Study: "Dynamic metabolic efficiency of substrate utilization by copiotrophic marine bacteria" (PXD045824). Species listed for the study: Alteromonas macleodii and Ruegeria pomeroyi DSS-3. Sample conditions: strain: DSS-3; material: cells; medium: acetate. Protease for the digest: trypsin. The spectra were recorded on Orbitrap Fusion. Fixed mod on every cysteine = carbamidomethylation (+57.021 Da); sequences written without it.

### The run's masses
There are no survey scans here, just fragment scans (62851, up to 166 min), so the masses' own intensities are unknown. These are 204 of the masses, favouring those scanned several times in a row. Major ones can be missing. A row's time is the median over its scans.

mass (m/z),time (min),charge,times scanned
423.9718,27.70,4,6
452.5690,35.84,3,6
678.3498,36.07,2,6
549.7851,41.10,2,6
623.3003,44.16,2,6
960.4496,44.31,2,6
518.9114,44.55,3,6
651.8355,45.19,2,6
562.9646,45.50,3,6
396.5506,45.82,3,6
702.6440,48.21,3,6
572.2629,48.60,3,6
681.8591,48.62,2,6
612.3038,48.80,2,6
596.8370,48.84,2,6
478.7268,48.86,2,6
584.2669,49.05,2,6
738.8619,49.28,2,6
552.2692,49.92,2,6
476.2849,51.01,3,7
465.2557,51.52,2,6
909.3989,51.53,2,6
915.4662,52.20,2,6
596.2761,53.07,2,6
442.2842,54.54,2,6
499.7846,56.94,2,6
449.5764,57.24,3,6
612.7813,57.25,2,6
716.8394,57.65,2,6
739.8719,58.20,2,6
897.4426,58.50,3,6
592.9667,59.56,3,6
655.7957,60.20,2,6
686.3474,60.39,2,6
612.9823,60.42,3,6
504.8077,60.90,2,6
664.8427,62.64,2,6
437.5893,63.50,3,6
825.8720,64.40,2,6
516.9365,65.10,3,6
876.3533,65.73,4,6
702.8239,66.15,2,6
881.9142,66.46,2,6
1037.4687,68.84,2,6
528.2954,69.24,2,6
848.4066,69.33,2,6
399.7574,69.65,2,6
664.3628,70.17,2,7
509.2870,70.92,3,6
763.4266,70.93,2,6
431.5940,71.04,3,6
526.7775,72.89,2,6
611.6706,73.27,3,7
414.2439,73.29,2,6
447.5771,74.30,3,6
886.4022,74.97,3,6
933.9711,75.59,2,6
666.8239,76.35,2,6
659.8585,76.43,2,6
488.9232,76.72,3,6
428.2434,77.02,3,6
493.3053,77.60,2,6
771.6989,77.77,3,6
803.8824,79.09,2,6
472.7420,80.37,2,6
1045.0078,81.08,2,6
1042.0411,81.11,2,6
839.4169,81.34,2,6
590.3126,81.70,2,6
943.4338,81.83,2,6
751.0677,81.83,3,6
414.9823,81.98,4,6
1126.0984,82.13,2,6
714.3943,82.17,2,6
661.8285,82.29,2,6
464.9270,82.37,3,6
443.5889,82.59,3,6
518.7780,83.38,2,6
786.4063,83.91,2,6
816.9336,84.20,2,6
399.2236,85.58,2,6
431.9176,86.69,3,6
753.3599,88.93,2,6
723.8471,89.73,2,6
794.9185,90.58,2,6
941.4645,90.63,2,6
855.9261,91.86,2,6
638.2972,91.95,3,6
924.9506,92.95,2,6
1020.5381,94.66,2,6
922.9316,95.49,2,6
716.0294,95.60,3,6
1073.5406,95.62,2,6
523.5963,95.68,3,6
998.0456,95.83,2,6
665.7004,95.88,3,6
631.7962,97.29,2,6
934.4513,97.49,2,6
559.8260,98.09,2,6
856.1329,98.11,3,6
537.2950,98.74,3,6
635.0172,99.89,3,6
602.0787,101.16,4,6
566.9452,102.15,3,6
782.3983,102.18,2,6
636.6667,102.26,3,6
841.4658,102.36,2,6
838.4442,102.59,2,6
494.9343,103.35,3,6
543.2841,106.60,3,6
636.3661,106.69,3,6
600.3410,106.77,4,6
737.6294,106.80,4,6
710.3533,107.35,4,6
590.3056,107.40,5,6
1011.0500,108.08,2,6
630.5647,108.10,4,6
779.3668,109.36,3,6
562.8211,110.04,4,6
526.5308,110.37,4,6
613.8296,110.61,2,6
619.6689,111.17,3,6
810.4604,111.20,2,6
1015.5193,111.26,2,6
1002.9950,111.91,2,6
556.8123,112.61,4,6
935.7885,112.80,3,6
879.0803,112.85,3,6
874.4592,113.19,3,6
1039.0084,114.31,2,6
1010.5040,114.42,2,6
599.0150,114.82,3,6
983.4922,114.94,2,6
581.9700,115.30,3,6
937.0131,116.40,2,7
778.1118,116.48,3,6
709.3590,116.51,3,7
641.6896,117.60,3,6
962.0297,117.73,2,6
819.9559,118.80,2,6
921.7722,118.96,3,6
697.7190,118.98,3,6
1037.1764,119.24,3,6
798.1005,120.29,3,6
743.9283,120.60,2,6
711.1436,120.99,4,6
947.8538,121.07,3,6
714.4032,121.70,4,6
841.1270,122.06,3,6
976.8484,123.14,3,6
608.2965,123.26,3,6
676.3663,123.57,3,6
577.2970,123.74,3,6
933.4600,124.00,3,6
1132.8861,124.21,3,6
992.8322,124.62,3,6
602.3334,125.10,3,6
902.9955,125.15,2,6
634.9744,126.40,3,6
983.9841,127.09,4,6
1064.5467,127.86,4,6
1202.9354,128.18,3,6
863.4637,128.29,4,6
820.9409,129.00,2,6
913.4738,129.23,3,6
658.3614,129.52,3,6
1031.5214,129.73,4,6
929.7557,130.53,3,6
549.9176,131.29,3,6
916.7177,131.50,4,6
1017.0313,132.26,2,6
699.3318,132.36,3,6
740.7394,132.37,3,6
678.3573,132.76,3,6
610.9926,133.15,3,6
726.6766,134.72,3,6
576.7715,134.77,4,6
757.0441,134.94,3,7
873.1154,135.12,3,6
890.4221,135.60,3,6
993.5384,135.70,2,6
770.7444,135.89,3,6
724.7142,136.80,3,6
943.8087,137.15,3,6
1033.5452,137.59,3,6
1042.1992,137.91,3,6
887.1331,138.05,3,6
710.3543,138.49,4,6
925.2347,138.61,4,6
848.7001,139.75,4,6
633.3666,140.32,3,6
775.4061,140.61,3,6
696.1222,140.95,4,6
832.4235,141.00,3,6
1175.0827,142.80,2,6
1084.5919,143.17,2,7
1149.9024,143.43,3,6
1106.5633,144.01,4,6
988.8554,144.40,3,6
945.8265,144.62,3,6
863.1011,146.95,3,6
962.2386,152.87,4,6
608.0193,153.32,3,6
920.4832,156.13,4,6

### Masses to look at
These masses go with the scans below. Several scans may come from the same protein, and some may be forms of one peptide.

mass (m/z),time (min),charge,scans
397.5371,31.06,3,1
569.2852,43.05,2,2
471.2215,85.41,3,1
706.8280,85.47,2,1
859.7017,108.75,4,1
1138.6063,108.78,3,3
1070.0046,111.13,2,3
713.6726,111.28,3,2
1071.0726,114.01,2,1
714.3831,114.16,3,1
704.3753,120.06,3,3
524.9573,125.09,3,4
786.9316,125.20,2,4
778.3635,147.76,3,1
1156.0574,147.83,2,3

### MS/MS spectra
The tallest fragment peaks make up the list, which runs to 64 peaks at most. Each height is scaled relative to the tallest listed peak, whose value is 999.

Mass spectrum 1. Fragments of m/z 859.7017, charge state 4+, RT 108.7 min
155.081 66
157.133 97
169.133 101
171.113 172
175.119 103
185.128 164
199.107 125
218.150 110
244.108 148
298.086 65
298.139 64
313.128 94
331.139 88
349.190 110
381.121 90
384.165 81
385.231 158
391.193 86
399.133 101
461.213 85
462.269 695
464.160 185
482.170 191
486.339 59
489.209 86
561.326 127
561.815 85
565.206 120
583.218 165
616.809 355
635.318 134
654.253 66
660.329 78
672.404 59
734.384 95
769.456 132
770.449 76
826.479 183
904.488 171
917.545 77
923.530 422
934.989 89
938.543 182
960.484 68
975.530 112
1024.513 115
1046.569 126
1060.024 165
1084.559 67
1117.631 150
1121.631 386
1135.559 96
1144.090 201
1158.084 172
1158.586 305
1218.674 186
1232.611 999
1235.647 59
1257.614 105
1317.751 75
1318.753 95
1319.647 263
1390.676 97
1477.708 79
Marked peaks: 175.119 is y1 | 486.339 is y4 | 672.404 is y6 | 769.456 is y7 | 385.231 is y7++ | 826.479 is y8 | 923.530 is y9 | 462.269 is y9++ | 1121.631 is y11 | 1317.751 is y13 | 934.989 is y18++ | 1084.559 is y32+++ | 185.128 is b2 | 938.543 is b10 | 1024.513 is b20++ | 1060.024 is b21++ | 1158.084 is b23++ | 157.133 is a2 | 298.139 is int(APE) | 1158.586 is b23++ iso1 | 1318.753 is y13 iso1
Candidate peptides:
  IALASRPTGAPEAANFSLEEAPVPTPGPGEVLVR with a sodium ion in place of a proton (+21.982 Da) (unlocalised)	40%
  another sequence or form	60%
Source protein: NADP-dependent oxidoreductase, L4bD family (SPO3013, Q5LP39), if the peptide is right

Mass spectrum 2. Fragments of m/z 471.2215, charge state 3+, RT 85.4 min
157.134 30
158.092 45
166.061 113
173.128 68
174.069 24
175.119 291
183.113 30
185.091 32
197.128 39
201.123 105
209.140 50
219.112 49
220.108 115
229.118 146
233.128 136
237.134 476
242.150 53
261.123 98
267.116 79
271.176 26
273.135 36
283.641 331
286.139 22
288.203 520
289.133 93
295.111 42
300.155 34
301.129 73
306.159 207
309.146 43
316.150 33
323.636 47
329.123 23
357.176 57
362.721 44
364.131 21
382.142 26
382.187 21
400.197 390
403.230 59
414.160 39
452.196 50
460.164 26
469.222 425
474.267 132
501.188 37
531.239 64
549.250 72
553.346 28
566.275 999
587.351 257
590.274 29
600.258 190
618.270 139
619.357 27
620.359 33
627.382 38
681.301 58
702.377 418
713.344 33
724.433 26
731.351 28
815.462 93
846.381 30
Marked peaks: 175.119 is y1 | 306.159 is y2 | 469.222 is y3 | 566.275 is y4 | 283.641 is y4++ | 681.301 is y5 | 237.134 is b2 | 400.197 is b3 | 531.239 is b4 | 618.270 is b5 | 731.351 is b6 | 846.381 is b7 | 158.092 is y1-NH3 | 289.133 is y2-NH3 | 452.196 is y3-NH3 | 549.250 is y4-NH3 | 382.187 is b3-H2O | 600.258 is b5-H2O | 713.344 is b6-H2O | 357.176 is b6-H2O++ | 209.140 is a2 | 590.274 is a5 | 173.128 is int(SL-CO) | 183.113 is int(SL-H2O) | 201.123 is int(SL) | 229.118 is int(LD) | 233.128 is int(PY-CO) | 261.123 is int(PY) | 267.116 is int(YM-CO) | 273.135 is int(HY-CO) | 295.111 is int(YM) | 301.129 is int(HY) | 316.150 is int(SLD) | 364.131 is int(YMS-H2O) | 382.142 is int(YMS)
Candidate peptides:
  VHYMSLDPYMR	99%
Source protein: NADP-dependent oxidoreductase, L4bD family (SPO3013, Q5LP39)

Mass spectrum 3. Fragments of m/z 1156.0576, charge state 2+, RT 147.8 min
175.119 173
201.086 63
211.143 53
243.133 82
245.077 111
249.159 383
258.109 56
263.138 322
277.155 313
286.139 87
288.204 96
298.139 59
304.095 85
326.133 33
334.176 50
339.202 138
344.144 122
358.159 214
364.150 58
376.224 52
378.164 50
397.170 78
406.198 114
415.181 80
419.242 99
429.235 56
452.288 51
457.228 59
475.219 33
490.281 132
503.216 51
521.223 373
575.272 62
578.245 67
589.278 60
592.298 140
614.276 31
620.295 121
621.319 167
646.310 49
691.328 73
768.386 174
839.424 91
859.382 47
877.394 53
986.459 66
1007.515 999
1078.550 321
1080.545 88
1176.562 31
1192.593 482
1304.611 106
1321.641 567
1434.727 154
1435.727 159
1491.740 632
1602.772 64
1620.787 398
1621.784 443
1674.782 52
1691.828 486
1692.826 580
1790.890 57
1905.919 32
Marked peaks: 175.119 is y1 | 288.204 is y2 | 419.242 is y3 | 490.281 is y4 | 621.319 is y5 | 768.386 is y6 | 839.424 is y7 | 1007.515 is y9 | 1078.550 is y10 | 1192.593 is y11 | 1321.641 is y12 | 1434.727 is y13 | 1491.740 is y14 | 1620.787 is y15 | 1691.828 is y16 | 1790.890 is y17 | 1905.919 is y18 | 277.155 is b2 | 406.198 is b3 | 521.223 is b4 | 620.295 is b5 | 691.328 is b6 | 877.394 is b8 | 1304.611 is b12 | 1602.772 is y15-H2O | 1674.782 is y16-NH3 | 503.216 is b4-H2O | 859.382 is b8-H2O | 249.159 is a2 | 592.298 is a5 | 201.086 is int(AE) | 243.133 is int(LE) | 245.077 is int(ED) | 258.109 is int(AEG) | 286.139 is int(DVA) | 326.133 is int(EDV-H2O) | 344.144 is int(EDV) | 358.159 is int(LED) | 415.181 is int(EDVA) | 457.228 is int(LEDV) | 589.278 is int(PAAFMA) | 1435.727 is y13 iso1 | 1621.784 is y15 iso1 | 1692.826 is y16 iso1
Candidate peptides:
  YLEDVAEGLENAPAAFMAMLR	99%
Source protein: NADP-dependent oxidoreductase, L4bD family (SPO3013, Q5LP39)

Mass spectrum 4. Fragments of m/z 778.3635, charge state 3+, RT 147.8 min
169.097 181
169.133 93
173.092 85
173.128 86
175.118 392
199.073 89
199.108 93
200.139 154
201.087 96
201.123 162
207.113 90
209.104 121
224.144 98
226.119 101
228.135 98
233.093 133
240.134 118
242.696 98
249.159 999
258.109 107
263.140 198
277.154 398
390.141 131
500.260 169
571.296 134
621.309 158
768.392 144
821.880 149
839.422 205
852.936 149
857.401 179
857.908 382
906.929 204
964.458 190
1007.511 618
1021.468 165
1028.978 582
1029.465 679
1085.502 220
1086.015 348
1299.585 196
Compared with scan 3, this peptide measures about 21.97 Da heavier. Recurring here: that scan's b2, y1, y5, y6, y7 and y9.
Marked peaks: 175.118 is y1 | 621.309 is y5 | 768.392 is y6 | 839.422 is y7 | 1007.511 is y9 | 821.880 is y15++ | 857.401 is y16++ | 906.929 is y17++ | 964.458 is y18++ | 1028.978 is y19++ | 1085.502 is y20++ | 277.154 is b2 | 249.159 is a2 | 169.097 is int(AP) | 240.134 is int(APA)
Candidate peptides:
  YLEDVAEGLENAPAAFMAMLR + a sodium ion in place of a proton (+21.982 Da) (site open)	90%
Source protein: NADP-dependent oxidoreductase, L4bD family (SPO3013, Q5LP39)

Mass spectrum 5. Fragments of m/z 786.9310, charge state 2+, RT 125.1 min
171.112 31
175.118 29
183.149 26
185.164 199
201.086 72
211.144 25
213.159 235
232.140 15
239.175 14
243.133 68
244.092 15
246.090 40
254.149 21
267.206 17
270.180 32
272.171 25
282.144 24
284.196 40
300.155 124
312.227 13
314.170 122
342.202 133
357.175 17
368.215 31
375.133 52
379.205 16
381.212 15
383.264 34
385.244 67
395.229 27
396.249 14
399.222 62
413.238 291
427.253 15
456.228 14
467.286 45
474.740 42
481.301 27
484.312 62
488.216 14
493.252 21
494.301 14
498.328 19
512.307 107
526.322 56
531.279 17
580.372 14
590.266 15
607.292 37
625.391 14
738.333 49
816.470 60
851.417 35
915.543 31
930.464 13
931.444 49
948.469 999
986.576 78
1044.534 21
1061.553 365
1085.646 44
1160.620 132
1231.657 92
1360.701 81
Marked peaks: 175.118 is y1 | 232.140 is y2 | 379.205 is y3 | 493.252 is y4 | 607.292 is y5 | 738.333 is y6 | 851.417 is y7 | 948.469 is y8 | 474.740 is y8++ | 1061.553 is y9 | 531.279 is y9++ | 1160.620 is y10 | 1231.657 is y11 | 1360.701 is y12 | 213.159 is b2 | 342.202 is b3 | 413.238 is b4 | 512.307 is b5 | 625.391 is b6 | 590.266 is y5-NH3 | 931.444 is y8-NH3 | 1044.534 is y9-NH3 | 395.229 is b4-H2O | 494.301 is b5-H2O | 185.164 is a2 | 385.244 is a4 | 484.312 is a5 | 171.112 is int(AV) | 183.149 is int(LP-CO) | 201.086 is int(EA) | 211.144 is int(LP) | 243.133 is int(LE) | 282.144 is int(EAV-H2O) | 284.196 is int(AVL) | 300.155 is int(EAV) | 314.170 is int(LEA) | 456.228 is int(PLMN)
Candidate peptides:
  VLEAVLPLMNNFGR	99%
Source protein: NADP-dependent oxidoreductase, L4bD family (SPO3013, Q5LP39)
Probable second peptide in the scan: MNELVAVGQVFLPR/2 at m/z 786.93, with 246.090 is b2 | 272.171 is y2 | 375.133 is b3 | 488.216 is b4 | 816.470 is y7 | 915.543 is y8 | 986.576 is y9 | 1085.646 is y10

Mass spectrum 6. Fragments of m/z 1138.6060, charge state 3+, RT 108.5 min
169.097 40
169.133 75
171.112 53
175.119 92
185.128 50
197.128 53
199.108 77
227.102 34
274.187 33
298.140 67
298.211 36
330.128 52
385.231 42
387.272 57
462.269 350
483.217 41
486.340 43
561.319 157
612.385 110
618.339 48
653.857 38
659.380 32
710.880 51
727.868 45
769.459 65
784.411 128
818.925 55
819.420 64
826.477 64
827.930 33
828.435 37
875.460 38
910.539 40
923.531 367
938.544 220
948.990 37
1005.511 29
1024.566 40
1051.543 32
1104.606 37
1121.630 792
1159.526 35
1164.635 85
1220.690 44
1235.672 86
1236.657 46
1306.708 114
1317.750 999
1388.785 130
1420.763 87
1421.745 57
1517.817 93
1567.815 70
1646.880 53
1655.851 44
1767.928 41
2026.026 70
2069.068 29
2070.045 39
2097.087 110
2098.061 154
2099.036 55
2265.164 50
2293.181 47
Marked peaks: 175.119 is y1 | 274.187 is y2 | 387.272 is y3 | 486.340 is y4 | 769.459 is y7 | 385.231 is y7++ | 826.477 is y8 | 923.531 is y9 | 462.269 is y9++ | 1121.630 is y11 | 561.319 is y11++ | 1220.690 is y12 | 1317.750 is y13 | 659.380 is y13++ | 1388.785 is y14 | 1517.817 is y15 | 1646.880 is y16 | 185.128 is b2 | 298.211 is b3 | 612.385 is b6 | 938.544 is b10 | 1164.635 is b12 | 1235.672 is b13 | 618.339 is b13++ | 1306.708 is b14 | 653.857 is b14++ | 1420.763 is b15 | 710.880 is b15++ | 1567.815 is b16 | 784.411 is b16++ | 827.930 is b17++ | 1767.928 is b18 | 948.990 is b19++ | 2026.026 is b20 | 2293.181 is b23 | 1104.606 is y11-NH3 | 818.925 is b17-H2O++ | 819.420 is b17-NH3++ | 875.460 is b18-H2O++ | 169.097 is int(AP) | 169.133 is int(PV-CO) | 171.112 is int(PT-CO) | 197.128 is int(PV) | 199.108 is int(PT) | 227.102 is int(PE) | 298.140 is int(APE) | 330.128 is int(EEA) | 483.217 is int(PEAAN) | 828.435 is b17++ iso1
Candidate peptides:
  IALASRPTGAPEAANFSLEEAPVPTPGPGEVLVR	99%
Source protein: NADP-dependent oxidoreductase, L4bD family (SPO3013, Q5LP39)

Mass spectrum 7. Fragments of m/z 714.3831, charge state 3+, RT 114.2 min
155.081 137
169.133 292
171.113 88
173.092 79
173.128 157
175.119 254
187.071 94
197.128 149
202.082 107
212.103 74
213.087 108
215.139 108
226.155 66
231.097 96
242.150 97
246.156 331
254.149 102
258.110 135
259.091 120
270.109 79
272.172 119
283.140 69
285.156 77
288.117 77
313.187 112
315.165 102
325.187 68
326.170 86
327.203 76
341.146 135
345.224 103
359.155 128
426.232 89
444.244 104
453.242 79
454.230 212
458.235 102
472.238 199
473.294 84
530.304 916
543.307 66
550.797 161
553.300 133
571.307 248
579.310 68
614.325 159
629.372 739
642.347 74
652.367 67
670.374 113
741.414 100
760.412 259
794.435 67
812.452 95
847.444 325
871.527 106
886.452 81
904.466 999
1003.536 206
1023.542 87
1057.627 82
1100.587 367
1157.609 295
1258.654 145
Marked peaks: 175.119 is y1 | 246.156 is y2 | 345.224 is y3 | 530.304 is y5 | 629.372 is y6 | 760.412 is y7 | 847.444 is y8 | 904.466 is y9 | 1003.536 is y10 | 1100.587 is y11 | 550.797 is y11++ | 1157.609 is y12 | 579.310 is y12++ | 1258.654 is y13 | 258.110 is b3 | 359.155 is b4 | 472.238 is b5 | 571.307 is b6 | 670.374 is b7 | 741.414 is b8 | 812.452 is b9 | 886.452 is y9-H2O | 341.146 is b4-H2O | 454.230 is b5-H2O | 553.300 is b6-H2O | 652.367 is b7-H2O | 794.435 is b9-H2O | 1023.542 is b12-H2O | 444.244 is a5 | 155.081 is int(GP) | 169.133 is int(PV-CO) | 171.113 is int(VA) | 173.092 is int(AT) | 187.071 is int(GE) | 197.128 is int(PV) | 213.087 is int(ET-H2O) | 215.139 is int(TL) | 231.097 is int(ET) | 242.150 is int(VAA) | 254.149 is int(GPV) | 270.109 is int(GET-H2O) | 285.156 is int(VGQ) | 288.117 is int(GET) | 313.187 is int(VAAA) | 315.165 is int(AAAT)
Candidate peptides:
  AGETLVVAAATGPVGSMVGQVAR	99%
Source protein: NADP-dependent oxidoreductase, L4bD family (SPO3013, Q5LP39)

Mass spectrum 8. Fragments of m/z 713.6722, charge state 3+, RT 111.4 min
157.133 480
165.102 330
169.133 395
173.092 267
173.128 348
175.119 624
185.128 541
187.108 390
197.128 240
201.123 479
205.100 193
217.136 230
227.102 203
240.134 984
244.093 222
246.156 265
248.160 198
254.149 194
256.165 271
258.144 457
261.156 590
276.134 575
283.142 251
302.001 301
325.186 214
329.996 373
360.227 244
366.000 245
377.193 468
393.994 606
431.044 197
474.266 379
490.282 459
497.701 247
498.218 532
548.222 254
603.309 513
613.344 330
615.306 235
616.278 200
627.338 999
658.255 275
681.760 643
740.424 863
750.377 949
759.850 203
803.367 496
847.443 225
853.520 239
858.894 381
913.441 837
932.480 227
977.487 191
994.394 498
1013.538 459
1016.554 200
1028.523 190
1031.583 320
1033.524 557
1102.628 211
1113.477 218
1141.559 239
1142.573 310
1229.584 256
Marked peaks: 261.156 is y3 | 360.227 is y4 | 474.266 is y5 | 603.309 is y6 | 750.377 is y7 | 913.441 is y8 | 1141.559 is y10 | 185.128 is b2 | 256.165 is b3 | 616.278 is b6 | 187.108 is y2-NH3 | 157.133 is a2 | 498.218 is int(PDGID)
Candidate peptides:
  ALAAECPDGIDIYFENVGGK	99%
Source protein: NADP-dependent oxidoreductase, L4bD family (SPO3013, Q5LP39)
Probable second peptide in the scan: GSIFQSSSDSECIIHLMAR/3 at m/z 713.34, with 175.119 is y1 | 246.156 is y2 | 258.144 is b3 | 377.193 is y3 | 490.282 is y4 | 627.338 is y5 | 740.424 is y6 | 1013.538 is y8 | 1142.573 is y9

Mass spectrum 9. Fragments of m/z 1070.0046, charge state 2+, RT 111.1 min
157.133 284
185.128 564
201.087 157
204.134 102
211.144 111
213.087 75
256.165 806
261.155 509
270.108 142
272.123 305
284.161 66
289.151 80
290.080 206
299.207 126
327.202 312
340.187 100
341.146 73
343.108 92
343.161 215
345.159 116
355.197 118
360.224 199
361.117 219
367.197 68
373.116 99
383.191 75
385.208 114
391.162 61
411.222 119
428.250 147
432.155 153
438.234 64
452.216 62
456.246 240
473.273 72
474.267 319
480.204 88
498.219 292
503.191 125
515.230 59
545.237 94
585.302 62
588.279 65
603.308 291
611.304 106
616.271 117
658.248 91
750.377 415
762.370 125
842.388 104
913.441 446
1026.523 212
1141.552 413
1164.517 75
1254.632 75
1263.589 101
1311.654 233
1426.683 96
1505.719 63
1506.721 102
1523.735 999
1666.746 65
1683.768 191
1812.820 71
Same neutral mass as scan 8, at another charge and at about the same time. Recurring here: scan 8's b6, y3, y4, y5, y6, y7, y8 and y10.
Marked peaks: 204.134 is y2 | 261.155 is y3 | 360.224 is y4 | 474.267 is y5 | 603.308 is y6 | 750.377 is y7 | 913.441 is y8 | 1026.523 is y9 | 1141.552 is y10 | 1254.632 is y11 | 1311.654 is y12 | 1426.683 is y13 | 1523.735 is y14 | 762.370 is y14++ | 1683.768 is y15 | 842.388 is y15++ | 1812.820 is y16 | 185.128 is b2 | 256.165 is b3 | 327.202 is b4 | 456.246 is b5 | 616.271 is b6 | 585.302 is y6-H2O | 1505.719 is y14-H2O | 1506.721 is y14-NH3 | 1666.746 is y15-NH3 | 438.234 is b5-H2O | 157.133 is a2 | 299.207 is a4 | 428.250 is a5 | 588.279 is a6 | 201.087 is int(AE) | 213.087 is int(PD) | 270.108 is int(PDG) | 272.123 is int(AAE) | 290.080 is int(EC) | 343.108 is int(AEC-H2O) | 343.161 is int(ENV) | 361.117 is int(AEC) | 373.116 is int(CPD) | 383.191 is int(PDGI) | 385.208 is int(LAAE) | 391.162 is int(FEN) | 432.155 is int(AAEC) | 498.219 is int(PDGID) | 611.304 is int(PDGIDI)
Candidate peptides:
  ALAAECPDGIDIYFENVGGK	99%
Source protein: NADP-dependent oxidoreductase, L4bD family (SPO3013, Q5LP39)

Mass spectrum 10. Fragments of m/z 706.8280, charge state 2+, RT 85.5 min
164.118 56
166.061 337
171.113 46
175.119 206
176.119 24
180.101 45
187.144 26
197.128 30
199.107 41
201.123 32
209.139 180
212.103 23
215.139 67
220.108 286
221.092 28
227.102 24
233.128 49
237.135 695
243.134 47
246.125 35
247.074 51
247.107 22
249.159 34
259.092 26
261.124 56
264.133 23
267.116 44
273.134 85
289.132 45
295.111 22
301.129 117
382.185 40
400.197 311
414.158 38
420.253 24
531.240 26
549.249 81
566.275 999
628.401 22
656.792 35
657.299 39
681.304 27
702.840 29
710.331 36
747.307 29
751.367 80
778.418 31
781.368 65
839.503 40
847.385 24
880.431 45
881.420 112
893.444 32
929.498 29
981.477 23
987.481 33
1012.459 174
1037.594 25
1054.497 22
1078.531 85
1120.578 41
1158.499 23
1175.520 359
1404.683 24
Marked peaks: 175.119 is y1 | 566.275 is y4 | 681.304 is y5 | 881.420 is y7 | 1012.459 is y8 | 1175.520 is y9 | 656.792 is y10++ | 237.135 is b2 | 400.197 is b3 | 531.240 is b4 | 289.132 is y2-NH3 | 549.249 is y4-NH3 | 1158.499 is y9-NH3 | 382.185 is b3-H2O | 209.139 is a2 | 201.123 is int(SL) | 233.128 is int(PY-CO) | 261.124 is int(PY) | 267.116 is int(YM-CO) | 273.134 is int(HY-CO) | 295.111 is int(YM) | 301.129 is int(HY) | 657.299 is y10++ iso1
Candidate peptides:
  VHYMSLDPYMR selected as M+1	99%
Source protein: NADP-dependent oxidoreductase, L4bD family (SPO3013, Q5LP39)

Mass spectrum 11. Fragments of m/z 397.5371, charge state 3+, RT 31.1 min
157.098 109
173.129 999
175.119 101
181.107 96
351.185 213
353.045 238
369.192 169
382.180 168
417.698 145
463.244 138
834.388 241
Marked peaks: 175.119 is y1 | 463.244 is y3 | 382.180 is y7++ | 834.388 is y8 | 417.698 is y8++ | 173.129 is a2 | 157.098 is int(VG)
Candidate peptides:
  TVGVAGGADKCR	90%
Source protein: NADP-dependent oxidoreductase, L4bD family (SPO3013, Q5LP39)

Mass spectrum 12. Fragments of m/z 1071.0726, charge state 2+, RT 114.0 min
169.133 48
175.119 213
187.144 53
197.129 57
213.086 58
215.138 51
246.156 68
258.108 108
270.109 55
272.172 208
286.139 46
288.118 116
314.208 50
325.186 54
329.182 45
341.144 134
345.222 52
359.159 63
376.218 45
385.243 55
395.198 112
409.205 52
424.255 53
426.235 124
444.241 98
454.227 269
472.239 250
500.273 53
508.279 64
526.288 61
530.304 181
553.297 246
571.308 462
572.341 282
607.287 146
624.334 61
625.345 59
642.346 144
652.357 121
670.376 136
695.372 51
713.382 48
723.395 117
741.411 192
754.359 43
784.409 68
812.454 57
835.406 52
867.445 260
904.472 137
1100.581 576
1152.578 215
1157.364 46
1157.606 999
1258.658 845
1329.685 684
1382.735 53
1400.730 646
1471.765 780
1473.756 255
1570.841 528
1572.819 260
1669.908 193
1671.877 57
Same neutral mass as scan 7, at another charge and at about the same time. The peaks in common include that scan's y1, y2, y3, y5, y9, y11, y12 and y13.
Marked peaks: 175.119 is y1 | 246.156 is y2 | 345.222 is y3 | 530.304 is y5 | 904.472 is y9 | 1100.581 is y11 | 1157.606 is y12 | 1258.658 is y13 | 1329.685 is y14 | 1400.730 is y15 | 1471.765 is y16 | 1570.841 is y17 | 1669.908 is y18 | 258.108 is b3 | 359.159 is b4 | 472.239 is b5 | 571.308 is b6 | 670.376 is b7 | 741.411 is b8 | 812.454 is b9 | 1382.735 is y15-H2O | 341.144 is b4-H2O | 454.227 is b5-H2O | 553.297 is b6-H2O | 652.357 is b7-H2O | 723.395 is b8-H2O | 169.133 is int(PV-CO) | 187.144 is int(TL-CO) | 197.129 is int(PV) | 215.138 is int(TL) | 270.109 is int(GET-H2O) | 288.118 is int(GET) | 314.208 is int(TLV)
Candidate peptides:
  AGETLVVAAATGPVGSMVGQVAR	99%
Source protein: NADP-dependent oxidoreductase, L4bD family (SPO3013, Q5LP39)

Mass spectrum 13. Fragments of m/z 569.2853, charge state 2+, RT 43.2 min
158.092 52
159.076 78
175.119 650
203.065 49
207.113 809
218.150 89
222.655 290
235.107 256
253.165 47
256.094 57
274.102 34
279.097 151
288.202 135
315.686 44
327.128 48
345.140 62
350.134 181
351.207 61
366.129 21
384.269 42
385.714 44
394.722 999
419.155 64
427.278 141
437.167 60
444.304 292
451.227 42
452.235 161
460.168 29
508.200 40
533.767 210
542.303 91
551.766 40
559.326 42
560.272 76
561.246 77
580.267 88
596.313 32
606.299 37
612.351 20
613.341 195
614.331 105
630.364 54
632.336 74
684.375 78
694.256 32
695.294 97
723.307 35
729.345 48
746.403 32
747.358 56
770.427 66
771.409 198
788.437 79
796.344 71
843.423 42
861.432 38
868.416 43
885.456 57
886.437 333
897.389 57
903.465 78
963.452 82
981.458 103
Marked peaks: 175.119 is y1 | 444.304 is y3 | 559.326 is y4 | 630.364 is y5 | 315.686 is y5++ | 351.207 is y6++ | 788.437 is y7 | 394.722 is y7++ | 903.465 is y8 | 452.235 is y8++ | 533.767 is y9++ | 235.107 is b2 | 350.134 is b3 | 437.167 is b4 | 508.200 is b5 | 963.452 is b9 | 158.092 is y1-NH3 | 427.278 is y3-NH3 | 542.303 is y4-NH3 | 612.351 is y5-H2O | 613.341 is y5-NH3 | 684.375 is y6-NH3 | 770.427 is y7-H2O | 771.409 is y7-NH3 | 385.714 is y7-H2O++ | 885.456 is y8-H2O | 886.437 is y8-NH3 | 419.155 is b4-H2O | 207.113 is a2 | 159.076 is int(SA) | 203.065 is int(DS) | 256.094 is int(DSA-H2O) | 274.102 is int(DSA) | 279.097 is int(YD) | 345.140 is int(DSAA) | 366.129 is int(YDS)
Candidate peptides:
  AYDSAADLRR	99%
Source protein: NADP-dependent oxidoreductase, L4bD family (SPO3013, Q5LP39)

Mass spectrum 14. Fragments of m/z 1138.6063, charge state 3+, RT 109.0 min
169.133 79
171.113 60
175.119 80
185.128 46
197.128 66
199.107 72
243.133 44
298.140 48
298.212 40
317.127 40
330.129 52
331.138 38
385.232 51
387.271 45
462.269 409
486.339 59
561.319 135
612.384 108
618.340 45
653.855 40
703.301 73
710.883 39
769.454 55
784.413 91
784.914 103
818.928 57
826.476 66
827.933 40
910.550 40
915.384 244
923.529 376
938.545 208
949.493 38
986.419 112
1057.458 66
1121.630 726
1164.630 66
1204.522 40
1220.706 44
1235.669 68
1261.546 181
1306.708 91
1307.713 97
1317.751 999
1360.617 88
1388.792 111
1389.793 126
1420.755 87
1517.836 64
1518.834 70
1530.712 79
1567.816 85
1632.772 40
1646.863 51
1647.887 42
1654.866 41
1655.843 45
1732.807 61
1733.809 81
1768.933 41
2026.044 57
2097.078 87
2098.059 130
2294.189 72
The same precursor as scan 6. The peaks in common include scan 6's y9++, y11, y11++, y12, y13, y14, y15 and y16.
Marked peaks: 175.119 is y1 | 387.271 is y3 | 486.339 is y4 | 769.454 is y7 | 385.232 is y7++ | 826.476 is y8 | 923.529 is y9 | 462.269 is y9++ | 1121.630 is y11 | 561.319 is y11++ | 1220.706 is y12 | 1317.751 is y13 | 1388.792 is y14 | 1517.836 is y15 | 1646.863 is y16 | 185.128 is b2 | 298.212 is b3 | 612.384 is b6 | 938.545 is b10 | 1164.630 is b12 | 1235.669 is b13 | 618.340 is b13++ | 1306.708 is b14 | 653.855 is b14++ | 1420.755 is b15 | 710.883 is b15++ | 1567.816 is b16 | 784.413 is b16++ | 1654.866 is b17 | 827.933 is b17++ | 2026.044 is b20 | 2097.078 is b21 | 818.928 is b17-H2O++ | 910.550 is a10 | 169.133 is int(PV-CO) | 171.113 is int(PT-CO) | 197.128 is int(PV) | 199.107 is int(PT) | 243.133 is int(LE) | 298.140 is int(APE) | 330.129 is int(EEA) | 784.914 is b16++ iso1 | 1307.713 is b14 iso1 | 1389.793 is y14 iso1 | 1518.834 is y15 iso1
Candidate peptides:
  IALASRPTGAPEAANFSLEEAPVPTPGPGEVLVR	99%
Source protein: NADP-dependent oxidoreductase, L4bD family (SPO3013, Q5LP39)

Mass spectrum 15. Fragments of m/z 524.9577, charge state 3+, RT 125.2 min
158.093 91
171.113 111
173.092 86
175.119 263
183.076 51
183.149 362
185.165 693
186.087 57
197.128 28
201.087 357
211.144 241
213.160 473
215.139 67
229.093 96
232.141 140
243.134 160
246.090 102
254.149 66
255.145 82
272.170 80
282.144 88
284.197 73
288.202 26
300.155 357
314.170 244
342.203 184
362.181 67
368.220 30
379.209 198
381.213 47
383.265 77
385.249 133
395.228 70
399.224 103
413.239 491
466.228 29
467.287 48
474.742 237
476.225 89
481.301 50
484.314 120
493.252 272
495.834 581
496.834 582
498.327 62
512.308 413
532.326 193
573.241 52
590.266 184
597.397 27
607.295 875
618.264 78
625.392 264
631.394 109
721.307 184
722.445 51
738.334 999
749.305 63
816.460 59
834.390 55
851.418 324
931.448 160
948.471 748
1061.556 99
The same neutral mass as scan 5, in a different charge state and at about the same time. Shared peaks include scan 5's y3, y4, y5, y6, y7, y8, y8++ and y9.
Marked peaks: 175.119 is y1 | 232.141 is y2 | 379.209 is y3 | 493.252 is y4 | 607.295 is y5 | 738.334 is y6 | 851.418 is y7 | 948.471 is y8 | 474.742 is y8++ | 1061.556 is y9 | 213.160 is b2 | 342.203 is b3 | 413.239 is b4 | 512.308 is b5 | 625.392 is b6 | 722.445 is b7 | 158.093 is y1-NH3 | 362.181 is y3-NH3 | 476.225 is y4-NH3 | 590.266 is y5-NH3 | 721.307 is y6-NH3 | 834.390 is y7-NH3 | 931.448 is y8-NH3 | 466.228 is y8-NH3++ | 395.228 is b4-H2O | 185.165 is a2 | 484.314 is a5 | 597.397 is a6 | 171.113 is int(AV) | 173.092 is int(EA-CO) | 183.076 is int(EA-H2O) | 183.149 is int(LP-CO) | 201.087 is int(EA) | 211.144 is int(LP) | 215.139 is int(LE-CO) | 229.093 is int(NN) | 243.134 is int(LE) | 246.090 is int(MN) | 282.144 is int(EAV-H2O) | 284.197 is int(AVL) | 300.155 is int(EAV) | 314.170 is int(LEA)
Candidate peptides:
  VLEAVLPLMNNFGR	99%
Source protein: NADP-dependent oxidoreductase, L4bD family (SPO3013, Q5LP39)

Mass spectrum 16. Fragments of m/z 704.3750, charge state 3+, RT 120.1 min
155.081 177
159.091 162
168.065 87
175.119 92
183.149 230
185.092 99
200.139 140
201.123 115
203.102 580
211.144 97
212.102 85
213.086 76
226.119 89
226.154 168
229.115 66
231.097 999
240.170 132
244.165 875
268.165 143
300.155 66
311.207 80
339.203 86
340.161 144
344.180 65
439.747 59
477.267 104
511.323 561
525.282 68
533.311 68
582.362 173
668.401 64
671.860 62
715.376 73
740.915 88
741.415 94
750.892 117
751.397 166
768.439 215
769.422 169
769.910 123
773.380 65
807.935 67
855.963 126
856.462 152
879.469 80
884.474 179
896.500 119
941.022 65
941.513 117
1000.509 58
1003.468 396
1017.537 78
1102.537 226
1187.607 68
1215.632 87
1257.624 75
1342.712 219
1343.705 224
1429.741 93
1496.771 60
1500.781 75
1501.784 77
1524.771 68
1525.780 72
Marked peaks: none
Candidate peptides: no confident match

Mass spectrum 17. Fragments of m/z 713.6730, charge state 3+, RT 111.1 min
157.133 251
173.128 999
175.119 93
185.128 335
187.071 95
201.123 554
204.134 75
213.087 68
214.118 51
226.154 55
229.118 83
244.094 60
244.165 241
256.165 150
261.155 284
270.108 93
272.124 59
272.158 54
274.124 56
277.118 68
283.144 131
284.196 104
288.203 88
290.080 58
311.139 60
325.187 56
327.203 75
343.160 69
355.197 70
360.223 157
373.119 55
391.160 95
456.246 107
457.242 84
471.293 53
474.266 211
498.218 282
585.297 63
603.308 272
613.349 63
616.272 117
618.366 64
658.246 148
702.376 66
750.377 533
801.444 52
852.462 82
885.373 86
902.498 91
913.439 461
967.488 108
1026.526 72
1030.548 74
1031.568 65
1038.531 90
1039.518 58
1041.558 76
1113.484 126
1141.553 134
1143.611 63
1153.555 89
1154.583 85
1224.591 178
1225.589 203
The same precursor as scan 8 and at about the same time. Recurring here: that scan's b6, y3, y4, y5, y6, y7, y8 and y10.
Marked peaks: 204.134 is y2 | 261.155 is y3 | 360.223 is y4 | 474.266 is y5 | 603.308 is y6 | 750.377 is y7 | 913.439 is y8 | 1026.526 is y9 | 1141.553 is y10 | 185.128 is b2 | 256.165 is b3 | 327.203 is b4 | 456.246 is b5 | 616.272 is b6 | 885.373 is b9 | 1113.484 is b11 | 457.242 is y5-NH3 | 585.297 is y6-H2O | 157.133 is a2 | 214.118 is int(VGG) | 270.108 is int(PDG) | 272.124 is int(AAE) | 343.160 is int(ENV) | 373.119 is int(CPD) | 391.160 is int(FEN) | 498.218 is int(PDGID)
Candidate peptides:
  ALAAECPDGIDIYFENVGGK	99%
Source protein: NADP-dependent oxidoreductase, L4bD family (SPO3013, Q5LP39)
Probable second peptide in the scan: SIADADSFFNLPK/2 at m/z 712.86, with 201.123 is b2 | 244.165 is y2 | 272.158 is b3 | 471.293 is y4 | 852.462 is y7 | 967.488 is y8 | 1153.555 is y10 | 1224.591 is y11

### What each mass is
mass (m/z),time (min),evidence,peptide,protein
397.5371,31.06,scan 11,TVGVAGGADKCR,"NADP-dependent oxidoreductase, L4bD family (Q5LP39)"
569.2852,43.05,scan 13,AYDSAADLRR,"NADP-dependent oxidoreductase, L4bD family (Q5LP39)"
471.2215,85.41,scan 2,VHYMSLDPYMR,"NADP-dependent oxidoreductase, L4bD family (Q5LP39)"
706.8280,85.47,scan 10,VHYMSLDPYMR selected as M+1,"NADP-dependent oxidoreductase, L4bD family (Q5LP39)"
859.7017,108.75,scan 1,"IALASRPTGAPEAANFSLEEAPVPTPGPGEVLVR and a sodium ion in place of a proton (+21.982 Da), position not fixed by the fragments (only a guess)","NADP-dependent oxidoreductase, L4bD family (Q5LP39), if the peptide is right"
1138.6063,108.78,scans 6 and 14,IALASRPTGAPEAANFSLEEAPVPTPGPGEVLVR,"NADP-dependent oxidoreductase, L4bD family (Q5LP39)"
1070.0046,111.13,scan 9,ALAAECPDGIDIYFENVGGK,"NADP-dependent oxidoreductase, L4bD family (Q5LP39)"
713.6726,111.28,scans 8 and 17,ALAAECPDGIDIYFENVGGK,"NADP-dependent oxidoreductase, L4bD family (Q5LP39)"
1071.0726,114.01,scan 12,AGETLVVAAATGPVGSMVGQVAR,"NADP-dependent oxidoreductase, L4bD family (Q5LP39)"
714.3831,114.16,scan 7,AGETLVVAAATGPVGSMVGQVAR,"NADP-dependent oxidoreductase, L4bD family (Q5LP39)"
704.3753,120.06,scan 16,unknown,-
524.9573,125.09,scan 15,VLEAVLPLMNNFGR,"NADP-dependent oxidoreductase, L4bD family (Q5LP39)"
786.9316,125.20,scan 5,VLEAVLPLMNNFGR,"NADP-dependent oxidoreductase, L4bD family (Q5LP39)"
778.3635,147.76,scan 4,YLEDVAEGLENAPAAFMAMLR with a sodium ion in place of a proton (+21.982 Da); the site is not settled,"NADP-dependent oxidoreductase, L4bD family (Q5LP39)"
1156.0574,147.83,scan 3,YLEDVAEGLENAPAAFMAMLR,"NADP-dependent oxidoreductase, L4bD family (Q5LP39)"

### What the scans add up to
- Scans 2, 3, 4, 5, 6, 7, 8, 9, 10, 11, 12, 13, 14, 15 and 17: 8 peptides of NADP-dependent oxidoreductase, L4bD family (SPO3013, Q5LP39). These scans cover residues 8-52, 146-168, 174-185, 201-244 and 314-334 of its 346 residues. Scan 1 may belong here too.